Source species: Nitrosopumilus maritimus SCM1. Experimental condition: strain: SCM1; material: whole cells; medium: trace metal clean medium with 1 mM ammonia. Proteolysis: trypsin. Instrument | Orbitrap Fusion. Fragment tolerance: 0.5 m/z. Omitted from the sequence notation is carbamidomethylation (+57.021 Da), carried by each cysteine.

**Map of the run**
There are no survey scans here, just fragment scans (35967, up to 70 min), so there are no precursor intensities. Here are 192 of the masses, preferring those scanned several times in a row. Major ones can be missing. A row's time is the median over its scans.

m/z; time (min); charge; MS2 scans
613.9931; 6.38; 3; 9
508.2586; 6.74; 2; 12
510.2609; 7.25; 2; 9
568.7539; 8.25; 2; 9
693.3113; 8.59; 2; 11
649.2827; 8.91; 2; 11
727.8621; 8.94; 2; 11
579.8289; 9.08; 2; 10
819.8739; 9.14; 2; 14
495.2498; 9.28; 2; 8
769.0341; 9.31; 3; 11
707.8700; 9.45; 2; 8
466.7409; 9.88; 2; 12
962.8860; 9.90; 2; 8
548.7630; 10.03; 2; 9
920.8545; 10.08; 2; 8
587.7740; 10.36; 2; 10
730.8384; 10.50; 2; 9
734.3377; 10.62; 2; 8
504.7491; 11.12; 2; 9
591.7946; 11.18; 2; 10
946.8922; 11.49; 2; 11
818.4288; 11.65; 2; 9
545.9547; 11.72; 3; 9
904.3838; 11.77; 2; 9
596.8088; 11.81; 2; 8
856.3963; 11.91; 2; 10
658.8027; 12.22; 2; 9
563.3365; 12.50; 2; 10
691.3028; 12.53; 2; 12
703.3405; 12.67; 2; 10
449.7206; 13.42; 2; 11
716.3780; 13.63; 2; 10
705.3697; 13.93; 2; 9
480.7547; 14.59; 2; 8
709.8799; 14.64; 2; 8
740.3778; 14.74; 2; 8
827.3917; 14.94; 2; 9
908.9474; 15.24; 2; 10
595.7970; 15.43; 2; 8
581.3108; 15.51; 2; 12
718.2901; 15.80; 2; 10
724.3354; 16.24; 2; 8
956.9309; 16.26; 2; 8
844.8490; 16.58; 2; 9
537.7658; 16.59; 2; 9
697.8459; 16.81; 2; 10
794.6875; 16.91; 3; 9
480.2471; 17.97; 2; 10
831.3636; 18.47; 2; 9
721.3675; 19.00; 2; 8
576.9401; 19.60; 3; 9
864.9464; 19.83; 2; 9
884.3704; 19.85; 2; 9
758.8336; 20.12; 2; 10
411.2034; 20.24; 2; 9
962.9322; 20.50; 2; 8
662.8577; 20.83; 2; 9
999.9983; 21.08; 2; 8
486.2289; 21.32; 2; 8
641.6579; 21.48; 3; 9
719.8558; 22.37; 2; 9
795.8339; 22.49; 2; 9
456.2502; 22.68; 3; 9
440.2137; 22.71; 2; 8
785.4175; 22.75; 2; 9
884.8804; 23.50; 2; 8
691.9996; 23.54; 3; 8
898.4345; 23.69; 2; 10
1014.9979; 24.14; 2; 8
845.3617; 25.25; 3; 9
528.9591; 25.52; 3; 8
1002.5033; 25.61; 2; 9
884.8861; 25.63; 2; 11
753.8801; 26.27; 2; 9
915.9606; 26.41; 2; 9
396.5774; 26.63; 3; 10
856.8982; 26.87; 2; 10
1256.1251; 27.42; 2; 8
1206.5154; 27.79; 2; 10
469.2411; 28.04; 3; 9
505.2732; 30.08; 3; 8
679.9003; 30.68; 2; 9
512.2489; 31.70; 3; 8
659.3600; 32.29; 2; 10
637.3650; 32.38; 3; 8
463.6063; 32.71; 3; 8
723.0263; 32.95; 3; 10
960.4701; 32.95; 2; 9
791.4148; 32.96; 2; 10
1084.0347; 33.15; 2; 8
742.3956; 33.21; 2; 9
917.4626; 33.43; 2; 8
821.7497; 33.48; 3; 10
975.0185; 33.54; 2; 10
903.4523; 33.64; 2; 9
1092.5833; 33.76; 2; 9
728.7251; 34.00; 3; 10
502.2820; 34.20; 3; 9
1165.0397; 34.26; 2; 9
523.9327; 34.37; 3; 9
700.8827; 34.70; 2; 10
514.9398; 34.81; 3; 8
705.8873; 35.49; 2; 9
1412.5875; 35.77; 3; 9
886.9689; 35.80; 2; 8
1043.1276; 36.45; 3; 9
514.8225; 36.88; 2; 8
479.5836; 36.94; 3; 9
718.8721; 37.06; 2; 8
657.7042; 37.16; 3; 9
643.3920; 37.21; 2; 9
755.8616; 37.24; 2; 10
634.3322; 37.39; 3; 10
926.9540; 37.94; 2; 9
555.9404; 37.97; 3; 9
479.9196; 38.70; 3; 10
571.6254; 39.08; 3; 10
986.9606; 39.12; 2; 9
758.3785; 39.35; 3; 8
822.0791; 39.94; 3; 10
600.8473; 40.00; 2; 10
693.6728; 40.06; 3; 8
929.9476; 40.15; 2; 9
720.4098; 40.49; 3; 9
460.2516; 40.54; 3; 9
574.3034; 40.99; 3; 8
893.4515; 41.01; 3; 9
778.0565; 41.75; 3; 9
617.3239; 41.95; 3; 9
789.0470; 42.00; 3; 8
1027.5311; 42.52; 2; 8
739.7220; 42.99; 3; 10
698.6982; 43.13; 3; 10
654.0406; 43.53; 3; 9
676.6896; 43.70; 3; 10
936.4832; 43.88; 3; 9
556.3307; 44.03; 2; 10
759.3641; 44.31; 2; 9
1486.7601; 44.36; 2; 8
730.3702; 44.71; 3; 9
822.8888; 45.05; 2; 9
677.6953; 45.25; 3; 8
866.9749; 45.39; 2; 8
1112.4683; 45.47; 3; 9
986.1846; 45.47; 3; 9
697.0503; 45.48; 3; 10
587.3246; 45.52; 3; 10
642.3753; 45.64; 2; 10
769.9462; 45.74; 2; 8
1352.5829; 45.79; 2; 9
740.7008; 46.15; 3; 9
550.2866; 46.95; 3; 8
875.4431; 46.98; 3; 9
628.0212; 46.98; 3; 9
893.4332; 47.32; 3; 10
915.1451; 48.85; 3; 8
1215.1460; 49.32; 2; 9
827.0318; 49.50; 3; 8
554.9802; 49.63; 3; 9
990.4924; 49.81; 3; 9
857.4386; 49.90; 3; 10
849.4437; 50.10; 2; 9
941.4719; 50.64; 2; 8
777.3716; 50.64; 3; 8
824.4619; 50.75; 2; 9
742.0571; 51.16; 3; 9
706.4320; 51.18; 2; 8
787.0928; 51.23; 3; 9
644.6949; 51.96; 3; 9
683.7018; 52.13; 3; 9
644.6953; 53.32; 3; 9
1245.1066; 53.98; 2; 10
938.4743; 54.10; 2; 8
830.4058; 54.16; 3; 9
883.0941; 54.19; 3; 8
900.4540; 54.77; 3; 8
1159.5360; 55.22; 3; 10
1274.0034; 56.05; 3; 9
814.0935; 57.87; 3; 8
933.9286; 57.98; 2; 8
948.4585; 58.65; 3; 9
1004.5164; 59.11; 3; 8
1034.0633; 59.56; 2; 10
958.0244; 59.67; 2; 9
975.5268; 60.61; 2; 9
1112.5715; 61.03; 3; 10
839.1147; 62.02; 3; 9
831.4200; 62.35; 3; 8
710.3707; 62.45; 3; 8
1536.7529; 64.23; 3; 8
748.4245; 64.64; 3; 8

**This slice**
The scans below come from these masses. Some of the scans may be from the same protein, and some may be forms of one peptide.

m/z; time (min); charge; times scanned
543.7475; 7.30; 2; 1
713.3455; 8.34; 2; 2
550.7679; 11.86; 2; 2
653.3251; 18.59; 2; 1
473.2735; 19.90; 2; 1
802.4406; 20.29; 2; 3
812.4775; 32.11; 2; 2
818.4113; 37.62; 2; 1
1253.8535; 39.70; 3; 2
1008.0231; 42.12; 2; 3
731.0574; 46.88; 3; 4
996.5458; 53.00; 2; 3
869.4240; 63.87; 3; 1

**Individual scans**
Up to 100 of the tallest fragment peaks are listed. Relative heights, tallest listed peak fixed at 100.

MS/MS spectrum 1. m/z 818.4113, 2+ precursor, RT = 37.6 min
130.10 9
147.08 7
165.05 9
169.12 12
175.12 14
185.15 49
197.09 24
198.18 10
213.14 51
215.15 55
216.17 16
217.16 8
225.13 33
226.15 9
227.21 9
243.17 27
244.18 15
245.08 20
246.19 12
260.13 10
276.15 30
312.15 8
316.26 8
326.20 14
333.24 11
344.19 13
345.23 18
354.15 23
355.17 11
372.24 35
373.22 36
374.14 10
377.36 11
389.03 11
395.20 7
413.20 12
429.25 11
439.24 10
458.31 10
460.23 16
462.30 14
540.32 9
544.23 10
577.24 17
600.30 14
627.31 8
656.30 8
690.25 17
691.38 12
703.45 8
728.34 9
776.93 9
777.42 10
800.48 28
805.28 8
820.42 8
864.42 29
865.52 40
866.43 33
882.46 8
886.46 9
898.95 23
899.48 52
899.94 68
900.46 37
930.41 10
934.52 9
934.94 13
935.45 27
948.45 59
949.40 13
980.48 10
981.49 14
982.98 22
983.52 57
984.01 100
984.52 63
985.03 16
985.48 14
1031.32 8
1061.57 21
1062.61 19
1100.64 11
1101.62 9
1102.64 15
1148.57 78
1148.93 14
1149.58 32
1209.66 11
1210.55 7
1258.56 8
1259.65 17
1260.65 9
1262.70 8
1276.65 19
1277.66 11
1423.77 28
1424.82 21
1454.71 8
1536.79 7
Leading candidate: VLFQSIEELDEADK (0.99)
Source protein: Oxidoreductase domain protein (Nmar_0170, A9A1U5)
Peak annotations: {"y1": 147.08, "y3": 333.24, "y4": 462.30, "y5": 577.24, "y6": 690.25, "y8": 948.45, "y9": 1061.57, "y10": 1148.57, "y11": 1276.65, "y12": 1423.77, "y13": 1536.79, "b2": 213.14, "y1-NH3": 130.10, "y2-NH3": 245.08, "y3-NH3": 316.26, "y8-H2O": 930.41, "y11-H2O": 1258.56, "y11-NH3": 1259.65, "y12-H2O^2": 703.45, "b7-NH3": 800.48, "a2": 185.15, "a4": 460.23, "y8 13C": 949.40, "y11-NH3 13C": 1260.65, "y11 13C": 1277.66, "y12 13C": 1424.82}

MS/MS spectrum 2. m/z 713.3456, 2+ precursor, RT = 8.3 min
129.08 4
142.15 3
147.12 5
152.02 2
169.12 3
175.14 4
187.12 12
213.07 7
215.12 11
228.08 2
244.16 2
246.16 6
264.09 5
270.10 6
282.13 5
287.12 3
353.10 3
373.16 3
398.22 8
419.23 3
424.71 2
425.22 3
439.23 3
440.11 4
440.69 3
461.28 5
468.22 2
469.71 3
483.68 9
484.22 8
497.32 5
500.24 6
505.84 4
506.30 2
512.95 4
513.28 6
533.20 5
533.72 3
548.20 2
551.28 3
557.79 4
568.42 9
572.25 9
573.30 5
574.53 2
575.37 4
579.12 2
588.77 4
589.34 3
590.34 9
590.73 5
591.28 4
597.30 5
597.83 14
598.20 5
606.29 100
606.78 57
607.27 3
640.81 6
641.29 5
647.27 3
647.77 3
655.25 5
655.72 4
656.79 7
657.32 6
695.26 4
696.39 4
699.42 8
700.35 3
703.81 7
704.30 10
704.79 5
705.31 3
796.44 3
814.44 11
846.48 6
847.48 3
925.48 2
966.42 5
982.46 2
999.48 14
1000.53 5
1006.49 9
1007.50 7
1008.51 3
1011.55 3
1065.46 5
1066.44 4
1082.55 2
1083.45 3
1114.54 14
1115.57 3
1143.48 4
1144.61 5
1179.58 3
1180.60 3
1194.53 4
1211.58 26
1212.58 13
Leading candidate: LTPDGQDMANHVK (0.99)
Source protein: Antitoxin SocA-like Panacea domain-containing protein (Nmar_1211, A9A5V2)
Peak annotations: {"y1": 147.12, "y2": 246.16, "y4": 497.32, "y5": 568.42, "y6": 699.42, "y7": 814.44, "y9": 999.48, "y10": 1114.54, "y11": 1211.58, "y11^2": 606.29, "b2": 215.12, "b5": 484.22, "b11": 1180.60, "y5-NH3": 551.28, "y7-H2O": 796.44, "y8-NH3": 925.48, "y9-NH3": 982.46, "y11-NH3": 1194.53, "a2": 187.12, "p-H2O^2": 704.30, "y6 13C": 700.35, "y9 13C": 1000.53, "y10 13C": 1115.57, "y11 13C": 1212.58}

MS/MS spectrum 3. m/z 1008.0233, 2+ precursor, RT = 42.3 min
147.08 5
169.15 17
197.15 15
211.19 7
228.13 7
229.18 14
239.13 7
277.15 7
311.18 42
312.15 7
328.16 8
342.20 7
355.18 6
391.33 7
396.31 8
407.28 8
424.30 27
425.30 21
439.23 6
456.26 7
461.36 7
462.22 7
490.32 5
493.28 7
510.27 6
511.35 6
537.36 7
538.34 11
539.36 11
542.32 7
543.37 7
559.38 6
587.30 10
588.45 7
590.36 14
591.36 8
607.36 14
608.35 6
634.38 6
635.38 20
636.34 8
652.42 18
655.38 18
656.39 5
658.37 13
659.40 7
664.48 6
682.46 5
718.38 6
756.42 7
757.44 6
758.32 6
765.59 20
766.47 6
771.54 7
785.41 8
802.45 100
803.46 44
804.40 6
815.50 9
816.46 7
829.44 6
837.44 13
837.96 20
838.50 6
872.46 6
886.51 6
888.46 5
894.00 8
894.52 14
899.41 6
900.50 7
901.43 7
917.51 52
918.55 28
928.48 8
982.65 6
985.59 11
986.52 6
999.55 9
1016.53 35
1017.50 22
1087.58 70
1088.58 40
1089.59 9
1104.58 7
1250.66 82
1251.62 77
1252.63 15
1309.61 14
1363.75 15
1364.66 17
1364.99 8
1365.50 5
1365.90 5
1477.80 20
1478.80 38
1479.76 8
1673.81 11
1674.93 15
Leading candidate: IDLPVNLYAVDPDENSLK (0.99)
Source protein: Oxidoreductase domain protein (Nmar_0170, A9A1U5)
Peak annotations: {"y1": 147.08, "y4": 461.36, "y5": 590.36, "y7": 802.45, "y8": 917.51, "y9": 1016.53, "y10": 1087.58, "y11": 1250.66, "y12": 1363.75, "y12^2": 682.46, "y13": 1477.80, "y15": 1673.81, "y15^2": 837.44, "y16^2": 894.00, "b2": 229.18, "b3": 342.20, "b4": 439.23, "b5": 538.34, "b6": 652.42, "b7": 765.59, "b8": 928.48, "y7-NH3": 785.41, "y8-H2O": 899.41, "b2-H2O": 211.19, "b6-H2O": 634.38, "b6-NH3": 635.38, "b9-NH3": 982.65, "b6-NH3 13C": 636.34, "b7 13C": 766.47, "y7 13C": 803.46, "y8 13C": 918.55, "y9 13C": 1017.50, "y10 13C": 1088.58, "y11 13C": 1251.62}

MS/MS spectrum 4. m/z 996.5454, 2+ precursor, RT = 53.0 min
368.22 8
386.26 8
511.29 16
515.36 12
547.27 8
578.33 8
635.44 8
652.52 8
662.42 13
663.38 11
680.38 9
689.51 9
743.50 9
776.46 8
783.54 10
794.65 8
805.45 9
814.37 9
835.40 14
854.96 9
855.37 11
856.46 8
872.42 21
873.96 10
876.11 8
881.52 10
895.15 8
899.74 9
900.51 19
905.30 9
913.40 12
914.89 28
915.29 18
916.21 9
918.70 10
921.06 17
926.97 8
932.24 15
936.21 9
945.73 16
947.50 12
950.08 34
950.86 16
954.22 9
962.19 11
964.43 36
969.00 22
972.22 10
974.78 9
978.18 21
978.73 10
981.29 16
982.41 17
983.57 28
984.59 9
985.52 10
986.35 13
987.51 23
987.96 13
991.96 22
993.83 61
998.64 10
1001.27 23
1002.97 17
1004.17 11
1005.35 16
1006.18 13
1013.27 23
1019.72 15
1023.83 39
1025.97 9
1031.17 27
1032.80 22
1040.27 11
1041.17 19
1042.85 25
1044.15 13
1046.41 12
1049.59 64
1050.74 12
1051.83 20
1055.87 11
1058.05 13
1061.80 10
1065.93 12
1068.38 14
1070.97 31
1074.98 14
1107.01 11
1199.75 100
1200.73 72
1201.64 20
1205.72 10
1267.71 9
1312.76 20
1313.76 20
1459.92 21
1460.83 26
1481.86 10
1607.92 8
Leading candidate: GLNTFFLPNALDIQSITK (0.90)
Source protein: Glycosyl transferase group 1 (Nmar_0116, A9A155)
Peak annotations: {"y6": 689.51, "y11": 1199.75, "y12": 1312.76, "y13": 1459.92, "b4": 386.26, "b6": 680.38, "y8-NH3": 900.51, "b4-H2O": 368.22, "b5-H2O": 515.36, "b6-H2O": 662.42, "b7-NH3": 776.46, "b8-H2O": 872.42, "a6": 652.52, "y11 13C": 1200.73, "y12 13C": 1313.76}

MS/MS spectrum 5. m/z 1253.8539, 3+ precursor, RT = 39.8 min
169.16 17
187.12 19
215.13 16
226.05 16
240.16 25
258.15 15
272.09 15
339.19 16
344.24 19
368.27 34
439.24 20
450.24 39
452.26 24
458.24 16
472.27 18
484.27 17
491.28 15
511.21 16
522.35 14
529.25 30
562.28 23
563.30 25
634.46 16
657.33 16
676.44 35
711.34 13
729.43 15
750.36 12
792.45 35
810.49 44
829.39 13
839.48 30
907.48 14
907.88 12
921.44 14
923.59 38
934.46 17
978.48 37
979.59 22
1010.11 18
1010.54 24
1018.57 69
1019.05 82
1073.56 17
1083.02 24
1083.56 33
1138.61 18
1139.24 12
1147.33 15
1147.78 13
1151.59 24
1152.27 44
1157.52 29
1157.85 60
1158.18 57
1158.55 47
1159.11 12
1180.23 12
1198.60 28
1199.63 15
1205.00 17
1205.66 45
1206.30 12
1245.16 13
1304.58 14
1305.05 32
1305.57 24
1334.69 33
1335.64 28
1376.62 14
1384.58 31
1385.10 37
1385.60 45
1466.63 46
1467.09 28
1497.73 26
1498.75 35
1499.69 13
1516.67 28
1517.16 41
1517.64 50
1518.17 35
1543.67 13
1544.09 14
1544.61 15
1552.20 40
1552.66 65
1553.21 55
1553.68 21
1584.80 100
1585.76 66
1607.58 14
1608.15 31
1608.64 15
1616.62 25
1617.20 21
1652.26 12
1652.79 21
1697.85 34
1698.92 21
Leading candidate: DSSPAAQATYCAEDQGMYWEYHDMLYNAQESK (0.99)
Source protein: DSBA oxidoreductase (Nmar_0639, A9A3A6)
Peak annotations: {"y4": 491.28, "y5": 562.28, "y6": 676.44, "y7": 839.48, "y9": 1083.56, "y10": 1198.60, "y12": 1498.75, "y14^2": 907.48, "y17^2": 1083.02, "y18^2": 1147.33, "y21^2": 1304.58, "y22^2": 1384.58, "y22^3": 923.59, "y24^2": 1516.67, "y25^2": 1552.20, "y26^2": 1616.62, "y29^3": 1157.85, "b5": 458.24, "b6": 529.25, "b7": 657.33, "b9": 829.39, "b16": 1652.79, "y8-H2O": 934.46, "b3-H2O": 272.09, "b6-H2O": 511.21, "b8-NH3": 711.34, "b13-H2O": 1334.69, "y10 13C": 1199.63, "y12 13C": 1499.69}

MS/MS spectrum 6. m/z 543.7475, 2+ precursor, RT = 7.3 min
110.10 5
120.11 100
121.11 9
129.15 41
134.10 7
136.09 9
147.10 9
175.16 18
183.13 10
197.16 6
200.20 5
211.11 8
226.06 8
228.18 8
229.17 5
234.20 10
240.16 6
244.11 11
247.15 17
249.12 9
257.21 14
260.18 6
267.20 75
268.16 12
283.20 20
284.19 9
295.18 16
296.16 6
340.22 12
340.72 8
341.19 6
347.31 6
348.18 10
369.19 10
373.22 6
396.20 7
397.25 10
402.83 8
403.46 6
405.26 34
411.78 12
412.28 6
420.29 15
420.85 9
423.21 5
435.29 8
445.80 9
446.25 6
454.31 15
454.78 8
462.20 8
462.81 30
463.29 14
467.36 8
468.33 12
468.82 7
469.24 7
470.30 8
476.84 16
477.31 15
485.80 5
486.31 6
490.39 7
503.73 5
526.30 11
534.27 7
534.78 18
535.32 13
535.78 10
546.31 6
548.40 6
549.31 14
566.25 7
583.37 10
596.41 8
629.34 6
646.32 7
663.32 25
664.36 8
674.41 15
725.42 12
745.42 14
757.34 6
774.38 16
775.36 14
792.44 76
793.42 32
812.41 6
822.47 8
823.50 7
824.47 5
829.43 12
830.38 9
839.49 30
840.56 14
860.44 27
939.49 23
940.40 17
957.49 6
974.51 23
Leading candidate: FFENNSNSK (0.99)
Source protein: Oxidoreductase domain protein (Nmar_0170, A9A1U5)
Peak annotations: {"y1": 147.10, "y2": 234.20, "y3": 348.18, "y4": 435.29, "y5": 549.31, "y6": 663.32, "y7": 792.44, "y8": 939.49, "y8^2": 470.30, "b2": 295.18, "y1-H2O": 129.15, "y6-NH3": 646.32, "y7-H2O": 774.38, "a2": 267.20, "a3": 396.20, "p-H2O^2": 534.78, "y6 13C": 664.36, "y7 13C": 793.42}

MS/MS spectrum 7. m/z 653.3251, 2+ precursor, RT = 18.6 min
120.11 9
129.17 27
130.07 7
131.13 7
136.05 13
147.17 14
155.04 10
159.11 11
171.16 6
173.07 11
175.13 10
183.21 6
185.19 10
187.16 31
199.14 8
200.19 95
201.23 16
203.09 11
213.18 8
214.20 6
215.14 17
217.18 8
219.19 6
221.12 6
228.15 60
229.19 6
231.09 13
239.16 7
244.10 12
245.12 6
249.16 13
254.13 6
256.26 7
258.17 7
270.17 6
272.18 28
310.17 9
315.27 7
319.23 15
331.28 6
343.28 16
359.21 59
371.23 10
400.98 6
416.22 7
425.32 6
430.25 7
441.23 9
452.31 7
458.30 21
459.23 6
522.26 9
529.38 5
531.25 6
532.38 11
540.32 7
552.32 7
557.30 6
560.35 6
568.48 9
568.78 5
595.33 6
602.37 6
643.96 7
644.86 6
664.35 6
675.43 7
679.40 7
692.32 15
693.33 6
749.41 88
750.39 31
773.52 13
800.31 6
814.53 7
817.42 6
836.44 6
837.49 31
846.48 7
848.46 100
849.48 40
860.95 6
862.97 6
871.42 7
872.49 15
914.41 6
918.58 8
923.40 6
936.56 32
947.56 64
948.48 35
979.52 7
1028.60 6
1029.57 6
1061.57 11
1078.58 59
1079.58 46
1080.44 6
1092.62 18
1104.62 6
Leading candidate: NIMVVGCGGVGSR (0.99)
Source protein: Oxidoreductase domain protein (Nmar_0170, A9A1U5)
Peak annotations: {"y1": 175.13, "y3": 319.23, "y6": 532.38, "y7": 692.32, "y8": 749.41, "y9": 848.46, "y10": 947.56, "y11": 1078.58, "b2": 228.15, "b3": 359.21, "b4": 458.30, "b5": 557.30, "y2-H2O": 244.10, "y7-NH3": 675.43, "y11-NH3": 1061.57, "b4-NH3": 441.23, "b5-NH3": 540.32, "b9-NH3": 871.42, "a2": 200.19, "a3": 331.28, "a4": 430.25, "a5": 529.38, "b4 13C": 459.23, "y7 13C": 693.33, "y8 13C": 750.39, "y9 13C": 849.48, "y10 13C": 948.48, "y11 13C": 1079.58}

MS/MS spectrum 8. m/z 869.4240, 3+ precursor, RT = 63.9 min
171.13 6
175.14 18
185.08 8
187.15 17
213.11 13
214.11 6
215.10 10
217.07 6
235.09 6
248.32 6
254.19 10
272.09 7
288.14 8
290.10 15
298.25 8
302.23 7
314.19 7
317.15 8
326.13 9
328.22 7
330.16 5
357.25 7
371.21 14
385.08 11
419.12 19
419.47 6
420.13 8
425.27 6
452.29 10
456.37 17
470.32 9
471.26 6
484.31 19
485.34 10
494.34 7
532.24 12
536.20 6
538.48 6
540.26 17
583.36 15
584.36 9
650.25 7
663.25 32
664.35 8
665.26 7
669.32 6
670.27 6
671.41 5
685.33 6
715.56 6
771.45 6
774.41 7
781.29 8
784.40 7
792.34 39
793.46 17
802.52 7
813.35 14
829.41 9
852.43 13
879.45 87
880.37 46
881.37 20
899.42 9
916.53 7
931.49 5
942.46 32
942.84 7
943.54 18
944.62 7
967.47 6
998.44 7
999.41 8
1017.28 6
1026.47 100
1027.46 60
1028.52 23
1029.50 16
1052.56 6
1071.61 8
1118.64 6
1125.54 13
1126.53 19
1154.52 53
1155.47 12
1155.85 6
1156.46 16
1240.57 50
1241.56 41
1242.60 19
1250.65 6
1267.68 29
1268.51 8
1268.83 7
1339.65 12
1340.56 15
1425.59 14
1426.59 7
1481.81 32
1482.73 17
Leading candidate: ITGIVVDDEPDIVDVFSEMLEDR (0.99)
Source protein: Response regulator receiver protein (Nmar_0452, A9A5E9)
Peak annotations: {"y1": 175.14, "y2": 290.10, "y3": 419.12, "y4": 532.24, "y5": 663.25, "y6": 792.34, "y7": 879.45, "y8": 1026.47, "y9": 1125.54, "y10": 1240.57, "y11": 1339.65, "y11^2": 670.27, "y13^2": 784.40, "b2": 215.10, "b5": 484.31, "b6": 583.36, "b8": 813.35, "b9": 942.46, "b11": 1154.52, "b12": 1267.68, "b14": 1481.81, "y6-H2O": 774.41, "b3-H2O": 254.19, "a2": 187.15, "a4": 357.25, "a5": 456.37, "y5 13C": 664.35, "y6 13C": 793.46, "y7 13C": 880.37, "y8 13C": 1027.46, "b11 13C": 1155.47, "y10 13C": 1241.56, "b12 13C": 1268.51, "b14 13C": 1482.73}

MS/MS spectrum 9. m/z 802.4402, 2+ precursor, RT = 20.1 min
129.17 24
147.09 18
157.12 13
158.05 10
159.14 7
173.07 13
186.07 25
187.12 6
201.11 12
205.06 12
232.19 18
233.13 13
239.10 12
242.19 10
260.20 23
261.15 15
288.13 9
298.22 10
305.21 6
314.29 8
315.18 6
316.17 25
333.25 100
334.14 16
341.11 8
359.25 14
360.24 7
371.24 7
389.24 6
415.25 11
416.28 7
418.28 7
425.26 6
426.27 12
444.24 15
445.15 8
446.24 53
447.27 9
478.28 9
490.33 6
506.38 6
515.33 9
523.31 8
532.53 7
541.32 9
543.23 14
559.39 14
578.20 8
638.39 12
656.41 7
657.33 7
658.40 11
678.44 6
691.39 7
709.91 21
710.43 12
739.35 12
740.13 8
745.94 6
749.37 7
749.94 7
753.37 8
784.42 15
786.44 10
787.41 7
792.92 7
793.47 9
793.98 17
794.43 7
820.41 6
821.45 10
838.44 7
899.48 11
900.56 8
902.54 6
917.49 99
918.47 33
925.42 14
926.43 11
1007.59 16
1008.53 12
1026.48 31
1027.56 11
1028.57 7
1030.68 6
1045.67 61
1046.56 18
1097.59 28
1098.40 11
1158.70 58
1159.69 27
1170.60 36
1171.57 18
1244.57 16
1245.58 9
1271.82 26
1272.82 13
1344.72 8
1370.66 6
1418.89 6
Leading candidate: NAFIIKPENSTELK (0.99)
Source protein: Glycosyl transferase group 1 (Nmar_0116, A9A155)
Peak annotations: {"y1": 147.09, "y2": 260.20, "y3": 389.24, "y4": 490.33, "y6": 691.39, "y7": 820.41, "y8": 917.49, "y9": 1045.67, "y9^2": 523.31, "y10": 1158.70, "y11": 1271.82, "y12": 1418.89, "y12^2": 709.91, "b2": 186.07, "b3": 333.25, "b4": 446.24, "b5": 559.39, "b7": 784.42, "b12": 1344.72, "y1-H2O": 129.17, "y2-H2O": 242.19, "y3-H2O": 371.24, "y8-H2O": 899.48, "b3-NH3": 316.17, "b5-H2O": 541.32, "b10-NH3": 1097.59, "a3": 305.21, "a4": 418.28, "p-H2O^2": 793.47, "b4 13C": 447.27, "y8-H2O 13C": 900.56, "y8 13C": 918.47, "y9 13C": 1046.56, "b10-NH3 13C": 1098.40, "y10 13C": 1159.69, "y11 13C": 1272.82}

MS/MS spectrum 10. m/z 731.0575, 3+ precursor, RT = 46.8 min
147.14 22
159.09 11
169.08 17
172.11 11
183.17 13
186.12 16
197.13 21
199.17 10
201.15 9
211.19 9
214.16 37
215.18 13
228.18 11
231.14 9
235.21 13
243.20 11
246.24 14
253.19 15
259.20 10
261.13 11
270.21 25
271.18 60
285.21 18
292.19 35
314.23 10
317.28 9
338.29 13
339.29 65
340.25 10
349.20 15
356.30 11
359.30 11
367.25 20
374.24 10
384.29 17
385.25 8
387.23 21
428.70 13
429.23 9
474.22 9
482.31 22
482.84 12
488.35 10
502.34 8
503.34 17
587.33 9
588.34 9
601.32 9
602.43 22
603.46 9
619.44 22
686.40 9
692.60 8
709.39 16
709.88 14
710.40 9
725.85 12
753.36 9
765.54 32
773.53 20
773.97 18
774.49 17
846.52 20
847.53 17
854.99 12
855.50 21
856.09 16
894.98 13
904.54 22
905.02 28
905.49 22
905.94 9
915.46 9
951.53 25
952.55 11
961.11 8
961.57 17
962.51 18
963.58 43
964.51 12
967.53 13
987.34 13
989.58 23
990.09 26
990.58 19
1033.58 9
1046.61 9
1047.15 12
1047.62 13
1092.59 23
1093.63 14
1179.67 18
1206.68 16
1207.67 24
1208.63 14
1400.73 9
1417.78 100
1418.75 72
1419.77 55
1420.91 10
Leading candidate: VNGIVYKPIDMDNLMEIVK (0.99)
Source protein: Response regulator receiver protein (Nmar_0452, A9A5E9)
Peak annotations: {"y1": 147.14, "y2": 246.24, "y3": 359.30, "y4": 488.35, "y5": 619.44, "y7": 846.52, "y8": 961.57, "y9": 1092.59, "y10": 1207.67, "y12": 1417.78, "y12^2": 709.39, "y13^2": 773.53, "y14^2": 854.99, "y15^2": 904.54, "y16^2": 961.11, "y17^2": 989.58, "y18^2": 1046.61, "b2": 214.16, "b3": 271.18, "b4": 384.29, "y2-H2O": 228.18, "b2-NH3": 197.13, "b3-H2O": 253.19, "a2": 186.12, "a3": 243.20, "a4": 356.30, "y9 13C": 1093.63, "y10 13C": 1208.63, "y12 13C": 1418.75}

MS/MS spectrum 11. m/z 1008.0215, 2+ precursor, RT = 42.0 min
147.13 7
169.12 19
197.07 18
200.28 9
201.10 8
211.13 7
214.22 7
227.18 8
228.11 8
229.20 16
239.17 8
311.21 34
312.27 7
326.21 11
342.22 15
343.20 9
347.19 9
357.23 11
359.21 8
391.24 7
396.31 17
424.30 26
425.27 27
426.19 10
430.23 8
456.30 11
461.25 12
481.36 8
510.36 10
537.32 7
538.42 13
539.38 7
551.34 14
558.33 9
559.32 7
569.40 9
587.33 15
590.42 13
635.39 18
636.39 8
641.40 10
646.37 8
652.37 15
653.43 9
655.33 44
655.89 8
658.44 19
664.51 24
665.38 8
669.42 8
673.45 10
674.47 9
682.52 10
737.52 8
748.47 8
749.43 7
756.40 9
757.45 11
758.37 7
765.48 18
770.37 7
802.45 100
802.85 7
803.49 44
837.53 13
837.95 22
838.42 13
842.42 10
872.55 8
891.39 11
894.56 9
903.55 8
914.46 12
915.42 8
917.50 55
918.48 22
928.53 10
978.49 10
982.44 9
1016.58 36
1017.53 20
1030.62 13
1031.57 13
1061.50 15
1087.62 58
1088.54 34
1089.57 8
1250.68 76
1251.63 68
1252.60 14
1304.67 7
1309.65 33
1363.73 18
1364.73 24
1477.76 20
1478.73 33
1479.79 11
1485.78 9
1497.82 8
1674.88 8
The same precursor as scan 3 and at about the same time. The peaks in common include that scan's y8, y9, y10, y11, y12, y12^2, y13 and y15^2.
Leading candidate: IDLPVNLYAVDPDENSLK (0.99)
Source protein: Oxidoreductase domain protein (Nmar_0170, A9A1U5)
Peak annotations: {"y1": 147.13, "y3": 347.19, "y4": 461.25, "y5": 590.42, "y7": 802.45, "y8": 917.50, "y9": 1016.58, "y10": 1087.62, "y11": 1250.68, "y12": 1363.73, "y12^2": 682.52, "y13": 1477.76, "y15^2": 837.53, "b2": 229.20, "b3": 342.22, "b5": 538.42, "b6": 652.37, "b7": 765.48, "b8": 928.53, "b2-H2O": 211.13, "b6-NH3": 635.39, "b7-NH3": 748.47, "a5": 510.36, "a7": 737.52, "b6-NH3 13C": 636.39, "y8 13C": 918.48, "y9 13C": 1017.53, "y10 13C": 1088.54, "y11 13C": 1251.63}

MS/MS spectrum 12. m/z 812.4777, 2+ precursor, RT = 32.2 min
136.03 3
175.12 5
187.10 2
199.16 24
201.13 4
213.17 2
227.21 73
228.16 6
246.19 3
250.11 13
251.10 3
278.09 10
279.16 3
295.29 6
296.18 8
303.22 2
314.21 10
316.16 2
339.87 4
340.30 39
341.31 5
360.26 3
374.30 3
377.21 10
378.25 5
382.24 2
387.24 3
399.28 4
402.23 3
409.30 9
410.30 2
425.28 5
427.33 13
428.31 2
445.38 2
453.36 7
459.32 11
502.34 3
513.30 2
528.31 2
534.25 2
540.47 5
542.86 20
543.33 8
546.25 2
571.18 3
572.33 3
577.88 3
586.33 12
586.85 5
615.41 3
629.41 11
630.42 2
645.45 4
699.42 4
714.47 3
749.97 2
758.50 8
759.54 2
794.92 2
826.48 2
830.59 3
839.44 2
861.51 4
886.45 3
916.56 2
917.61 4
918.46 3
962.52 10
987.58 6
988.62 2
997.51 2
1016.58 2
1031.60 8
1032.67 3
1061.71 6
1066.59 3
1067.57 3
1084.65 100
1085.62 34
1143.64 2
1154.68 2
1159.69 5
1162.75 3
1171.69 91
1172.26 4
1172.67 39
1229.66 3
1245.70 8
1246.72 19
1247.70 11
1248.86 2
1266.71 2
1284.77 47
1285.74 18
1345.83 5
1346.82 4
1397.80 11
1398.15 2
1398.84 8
Leading candidate: ILIISPTQEGIGGVAR (0.99)
Source protein: Glycosyl transferase group 1 (Nmar_0116, A9A155)
Peak annotations: {"y1": 175.12, "y2": 246.19, "y4": 402.23, "y5": 459.32, "y7": 629.41, "y8": 758.50, "y9": 886.45, "y10": 987.58, "y11": 1084.65, "y11^2": 542.86, "y12": 1171.69, "y12^2": 586.33, "y13": 1284.77, "y14": 1397.80, "y14^2": 699.42, "b2": 227.21, "b3": 340.30, "b4": 453.36, "b5": 540.47, "y11-H2O": 1066.59, "y12-NH3": 1154.68, "y13-H2O": 1266.71, "a2": 199.16, "y7 13C": 630.42, "y8 13C": 759.54, "y10 13C": 988.62, "y11 13C": 1085.62, "y13 13C": 1285.74}

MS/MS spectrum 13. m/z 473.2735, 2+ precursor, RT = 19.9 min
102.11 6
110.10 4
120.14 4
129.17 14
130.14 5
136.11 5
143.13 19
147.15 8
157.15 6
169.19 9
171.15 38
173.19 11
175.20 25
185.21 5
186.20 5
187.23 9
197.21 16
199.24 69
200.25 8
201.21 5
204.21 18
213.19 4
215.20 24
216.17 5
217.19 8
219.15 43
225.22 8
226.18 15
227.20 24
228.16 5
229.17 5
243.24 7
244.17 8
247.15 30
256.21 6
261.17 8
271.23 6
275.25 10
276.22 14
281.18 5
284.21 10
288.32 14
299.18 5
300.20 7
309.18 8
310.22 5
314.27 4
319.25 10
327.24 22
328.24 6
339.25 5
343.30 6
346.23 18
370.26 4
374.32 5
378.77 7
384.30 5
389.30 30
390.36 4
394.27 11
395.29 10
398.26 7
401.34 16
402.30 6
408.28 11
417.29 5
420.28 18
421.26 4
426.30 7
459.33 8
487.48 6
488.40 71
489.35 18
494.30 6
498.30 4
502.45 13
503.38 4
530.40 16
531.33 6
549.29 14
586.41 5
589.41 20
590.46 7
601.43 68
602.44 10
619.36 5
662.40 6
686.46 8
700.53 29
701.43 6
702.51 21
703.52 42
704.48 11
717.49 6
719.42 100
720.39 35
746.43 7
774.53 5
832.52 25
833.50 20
Leading candidate: ENTLSIIR (0.99)
Source protein: Glycosyl transferase group 1 (Nmar_0116, A9A155)
Peak annotations: {"y1": 175.20, "y2": 288.32, "y3": 401.34, "y4": 488.40, "y5": 601.43, "y6": 702.51, "b2": 244.17, "y1-H2O": 157.15, "y2-NH3": 271.23, "y3-NH3": 384.30, "b2-H2O": 226.18, "b2-NH3": 227.20, "b3-H2O": 327.24, "a1": 102.11, "y4 13C": 489.35, "y5 13C": 602.44}

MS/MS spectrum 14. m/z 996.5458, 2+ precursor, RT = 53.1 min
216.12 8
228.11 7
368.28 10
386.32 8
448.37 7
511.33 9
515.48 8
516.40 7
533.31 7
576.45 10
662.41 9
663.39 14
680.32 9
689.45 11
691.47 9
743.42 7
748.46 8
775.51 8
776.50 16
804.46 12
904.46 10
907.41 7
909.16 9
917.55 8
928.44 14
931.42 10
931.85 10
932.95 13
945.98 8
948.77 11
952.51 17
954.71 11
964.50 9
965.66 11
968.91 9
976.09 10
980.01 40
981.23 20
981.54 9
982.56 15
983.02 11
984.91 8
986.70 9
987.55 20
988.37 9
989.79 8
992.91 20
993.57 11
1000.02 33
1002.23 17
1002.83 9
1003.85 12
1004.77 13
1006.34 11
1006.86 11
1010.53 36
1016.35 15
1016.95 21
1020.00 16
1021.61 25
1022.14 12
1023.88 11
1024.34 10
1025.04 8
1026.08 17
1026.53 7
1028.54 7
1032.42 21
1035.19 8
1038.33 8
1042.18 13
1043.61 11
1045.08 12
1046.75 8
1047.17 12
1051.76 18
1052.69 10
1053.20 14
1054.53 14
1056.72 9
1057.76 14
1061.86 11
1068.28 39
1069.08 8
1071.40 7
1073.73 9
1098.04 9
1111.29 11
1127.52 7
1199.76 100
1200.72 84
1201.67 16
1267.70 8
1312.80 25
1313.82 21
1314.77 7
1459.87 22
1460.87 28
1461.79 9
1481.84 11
Same precursor as scan 4 and at about the same time. Shared peaks include that scan's b4, b6, y6, y11, y12 and y13.
Leading candidate: GLNTFFLPNALDIQSITK (0.99)
Source protein: Glycosyl transferase group 1 (Nmar_0116, A9A155)
Peak annotations: {"y4": 448.37, "y5": 576.45, "y6": 689.45, "y7": 804.46, "y8": 917.55, "y11": 1199.76, "y12": 1312.80, "y13": 1459.87, "b4": 386.32, "b5": 533.31, "b6": 680.32, "b4-H2O": 368.28, "b6-H2O": 662.41, "b6-NH3": 663.39, "b7-H2O": 775.51, "b7-NH3": 776.50, "y11 13C": 1200.72, "y12 13C": 1313.82}

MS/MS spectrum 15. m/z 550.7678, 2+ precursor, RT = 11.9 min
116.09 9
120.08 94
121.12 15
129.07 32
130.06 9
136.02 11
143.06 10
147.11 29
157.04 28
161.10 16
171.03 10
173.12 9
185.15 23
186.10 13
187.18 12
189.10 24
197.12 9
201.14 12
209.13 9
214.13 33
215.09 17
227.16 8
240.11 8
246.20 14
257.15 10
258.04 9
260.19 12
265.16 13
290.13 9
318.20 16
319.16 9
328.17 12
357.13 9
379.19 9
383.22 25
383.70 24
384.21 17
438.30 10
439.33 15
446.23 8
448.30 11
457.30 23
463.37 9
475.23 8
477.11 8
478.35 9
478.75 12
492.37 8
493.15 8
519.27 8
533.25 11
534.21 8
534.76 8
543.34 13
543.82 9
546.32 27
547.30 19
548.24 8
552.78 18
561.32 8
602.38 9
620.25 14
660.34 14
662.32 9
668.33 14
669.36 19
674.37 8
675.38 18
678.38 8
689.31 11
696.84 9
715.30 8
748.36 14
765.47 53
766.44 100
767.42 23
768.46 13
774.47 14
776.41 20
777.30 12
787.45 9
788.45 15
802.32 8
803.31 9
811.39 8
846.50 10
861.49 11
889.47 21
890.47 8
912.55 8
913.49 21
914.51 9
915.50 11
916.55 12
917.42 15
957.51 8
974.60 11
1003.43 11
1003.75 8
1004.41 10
Leading candidate: STFPTEYQK (0.99)
Source protein: Antitoxin SocA-like Panacea domain-containing protein (Nmar_1211, A9A5V2)
Peak annotations: {"y1": 147.11, "y3": 438.30, "y5": 668.33, "y6": 765.47, "y7": 912.55, "b2": 189.10, "y1-H2O": 129.07, "y2-H2O": 257.15, "b2-H2O": 171.03, "b3-H2O": 318.20, "a2": 161.10, "imm. F": 120.08, "imm. Y": 136.02}

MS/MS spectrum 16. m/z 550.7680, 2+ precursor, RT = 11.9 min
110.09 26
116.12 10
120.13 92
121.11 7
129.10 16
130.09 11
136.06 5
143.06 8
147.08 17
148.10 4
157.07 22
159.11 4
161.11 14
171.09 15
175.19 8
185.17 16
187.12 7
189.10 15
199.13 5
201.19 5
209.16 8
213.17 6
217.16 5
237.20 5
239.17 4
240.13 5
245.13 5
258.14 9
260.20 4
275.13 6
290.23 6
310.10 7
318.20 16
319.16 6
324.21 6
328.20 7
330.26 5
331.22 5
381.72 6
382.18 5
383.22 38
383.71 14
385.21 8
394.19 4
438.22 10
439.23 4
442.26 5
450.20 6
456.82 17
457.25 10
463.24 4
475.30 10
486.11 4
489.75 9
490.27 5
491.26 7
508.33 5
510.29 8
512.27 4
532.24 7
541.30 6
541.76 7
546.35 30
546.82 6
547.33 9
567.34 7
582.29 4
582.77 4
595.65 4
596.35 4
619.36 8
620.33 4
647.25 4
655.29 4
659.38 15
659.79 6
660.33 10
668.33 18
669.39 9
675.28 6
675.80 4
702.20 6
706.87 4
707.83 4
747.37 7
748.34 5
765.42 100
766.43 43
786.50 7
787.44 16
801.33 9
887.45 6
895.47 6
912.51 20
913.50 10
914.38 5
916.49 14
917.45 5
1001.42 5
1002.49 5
The same precursor as scan 15 and at about the same time. Recurring here: scan 15's b2, y1, y3, y5, y6 and y7.
Leading candidate: STFPTEYQK (0.99)
Source protein: Antitoxin SocA-like Panacea domain-containing protein (Nmar_1211, A9A5V2)
Peak annotations: {"y1": 147.08, "y2": 275.13, "y3": 438.22, "y4": 567.34, "y5": 668.33, "y6": 765.42, "y6^2": 383.22, "y7": 912.51, "y7^2": 456.82, "b2": 189.10, "y1-H2O": 129.10, "y2-NH3": 258.14, "y6-H2O": 747.37, "y7-NH3": 895.47, "b2-H2O": 171.09, "b3-H2O": 318.20, "a2": 161.11, "imm. F": 120.13, "imm. Y": 136.06, "y5 13C": 669.39, "y6 13C": 766.43, "y7 13C": 913.50}

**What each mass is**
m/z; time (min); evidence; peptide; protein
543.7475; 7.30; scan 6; FFENNSNSK; Oxidoreductase domain protein (A9A1U5)
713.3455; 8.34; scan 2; LTPDGQDMANHVK; Antitoxin SocA-like Panacea domain-containing protein (A9A5V2)
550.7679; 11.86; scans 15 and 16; STFPTEYQK; Antitoxin SocA-like Panacea domain-containing protein (A9A5V2)
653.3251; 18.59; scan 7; NIMVVGCGGVGSR; Oxidoreductase domain protein (A9A1U5)
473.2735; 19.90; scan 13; ENTLSIIR; Glycosyl transferase group 1 (A9A155)
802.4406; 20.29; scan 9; NAFIIKPENSTELK; Glycosyl transferase group 1 (A9A155)
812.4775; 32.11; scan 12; ILIISPTQEGIGGVAR; Glycosyl transferase group 1 (A9A155)
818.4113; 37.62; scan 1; VLFQSIEELDEADK; Oxidoreductase domain protein (A9A1U5)
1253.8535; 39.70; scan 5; DSSPAAQATYCAEDQGMYWEYHDMLYNAQESK; DSBA oxidoreductase (A9A3A6)
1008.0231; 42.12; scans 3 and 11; IDLPVNLYAVDPDENSLK; Oxidoreductase domain protein (A9A1U5)
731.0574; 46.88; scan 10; VNGIVYKPIDMDNLMEIVK; Response regulator receiver protein (A9A5E9)
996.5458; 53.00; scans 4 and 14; GLNTFFLPNALDIQSITK; Glycosyl transferase group 1 (A9A155)
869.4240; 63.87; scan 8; ITGIVVDDEPDIVDVFSEMLEDR; Response regulator receiver protein (A9A5E9)

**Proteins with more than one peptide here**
- Scans 1, 3, 6, 7 and 11: 4 peptides of Oxidoreductase domain protein (Nmar_0170, A9A1U5). These scans cover residues 5-17, 25-42, 106-119 and 146-154 of its 328 residues.
- Scans 2, 15 and 16: 2 peptides of Antitoxin SocA-like Panacea domain-containing protein (Nmar_1211, A9A5V2). These scans cover residues 85-106 of its 184 residues.
- Scans 4, 9, 12, 13 and 14: 4 peptides of Glycosyl transferase group 1 (Nmar_0116, A9A155). These scans cover residues 3-18, 143-160, 229-236 and 282-295 of its 341 residues.
- Scans 8 and 10: 2 peptides of Response regulator receiver protein (Nmar_0452, A9A5E9). These scans cover residues 8-30 and 103-121 of its 130 residues.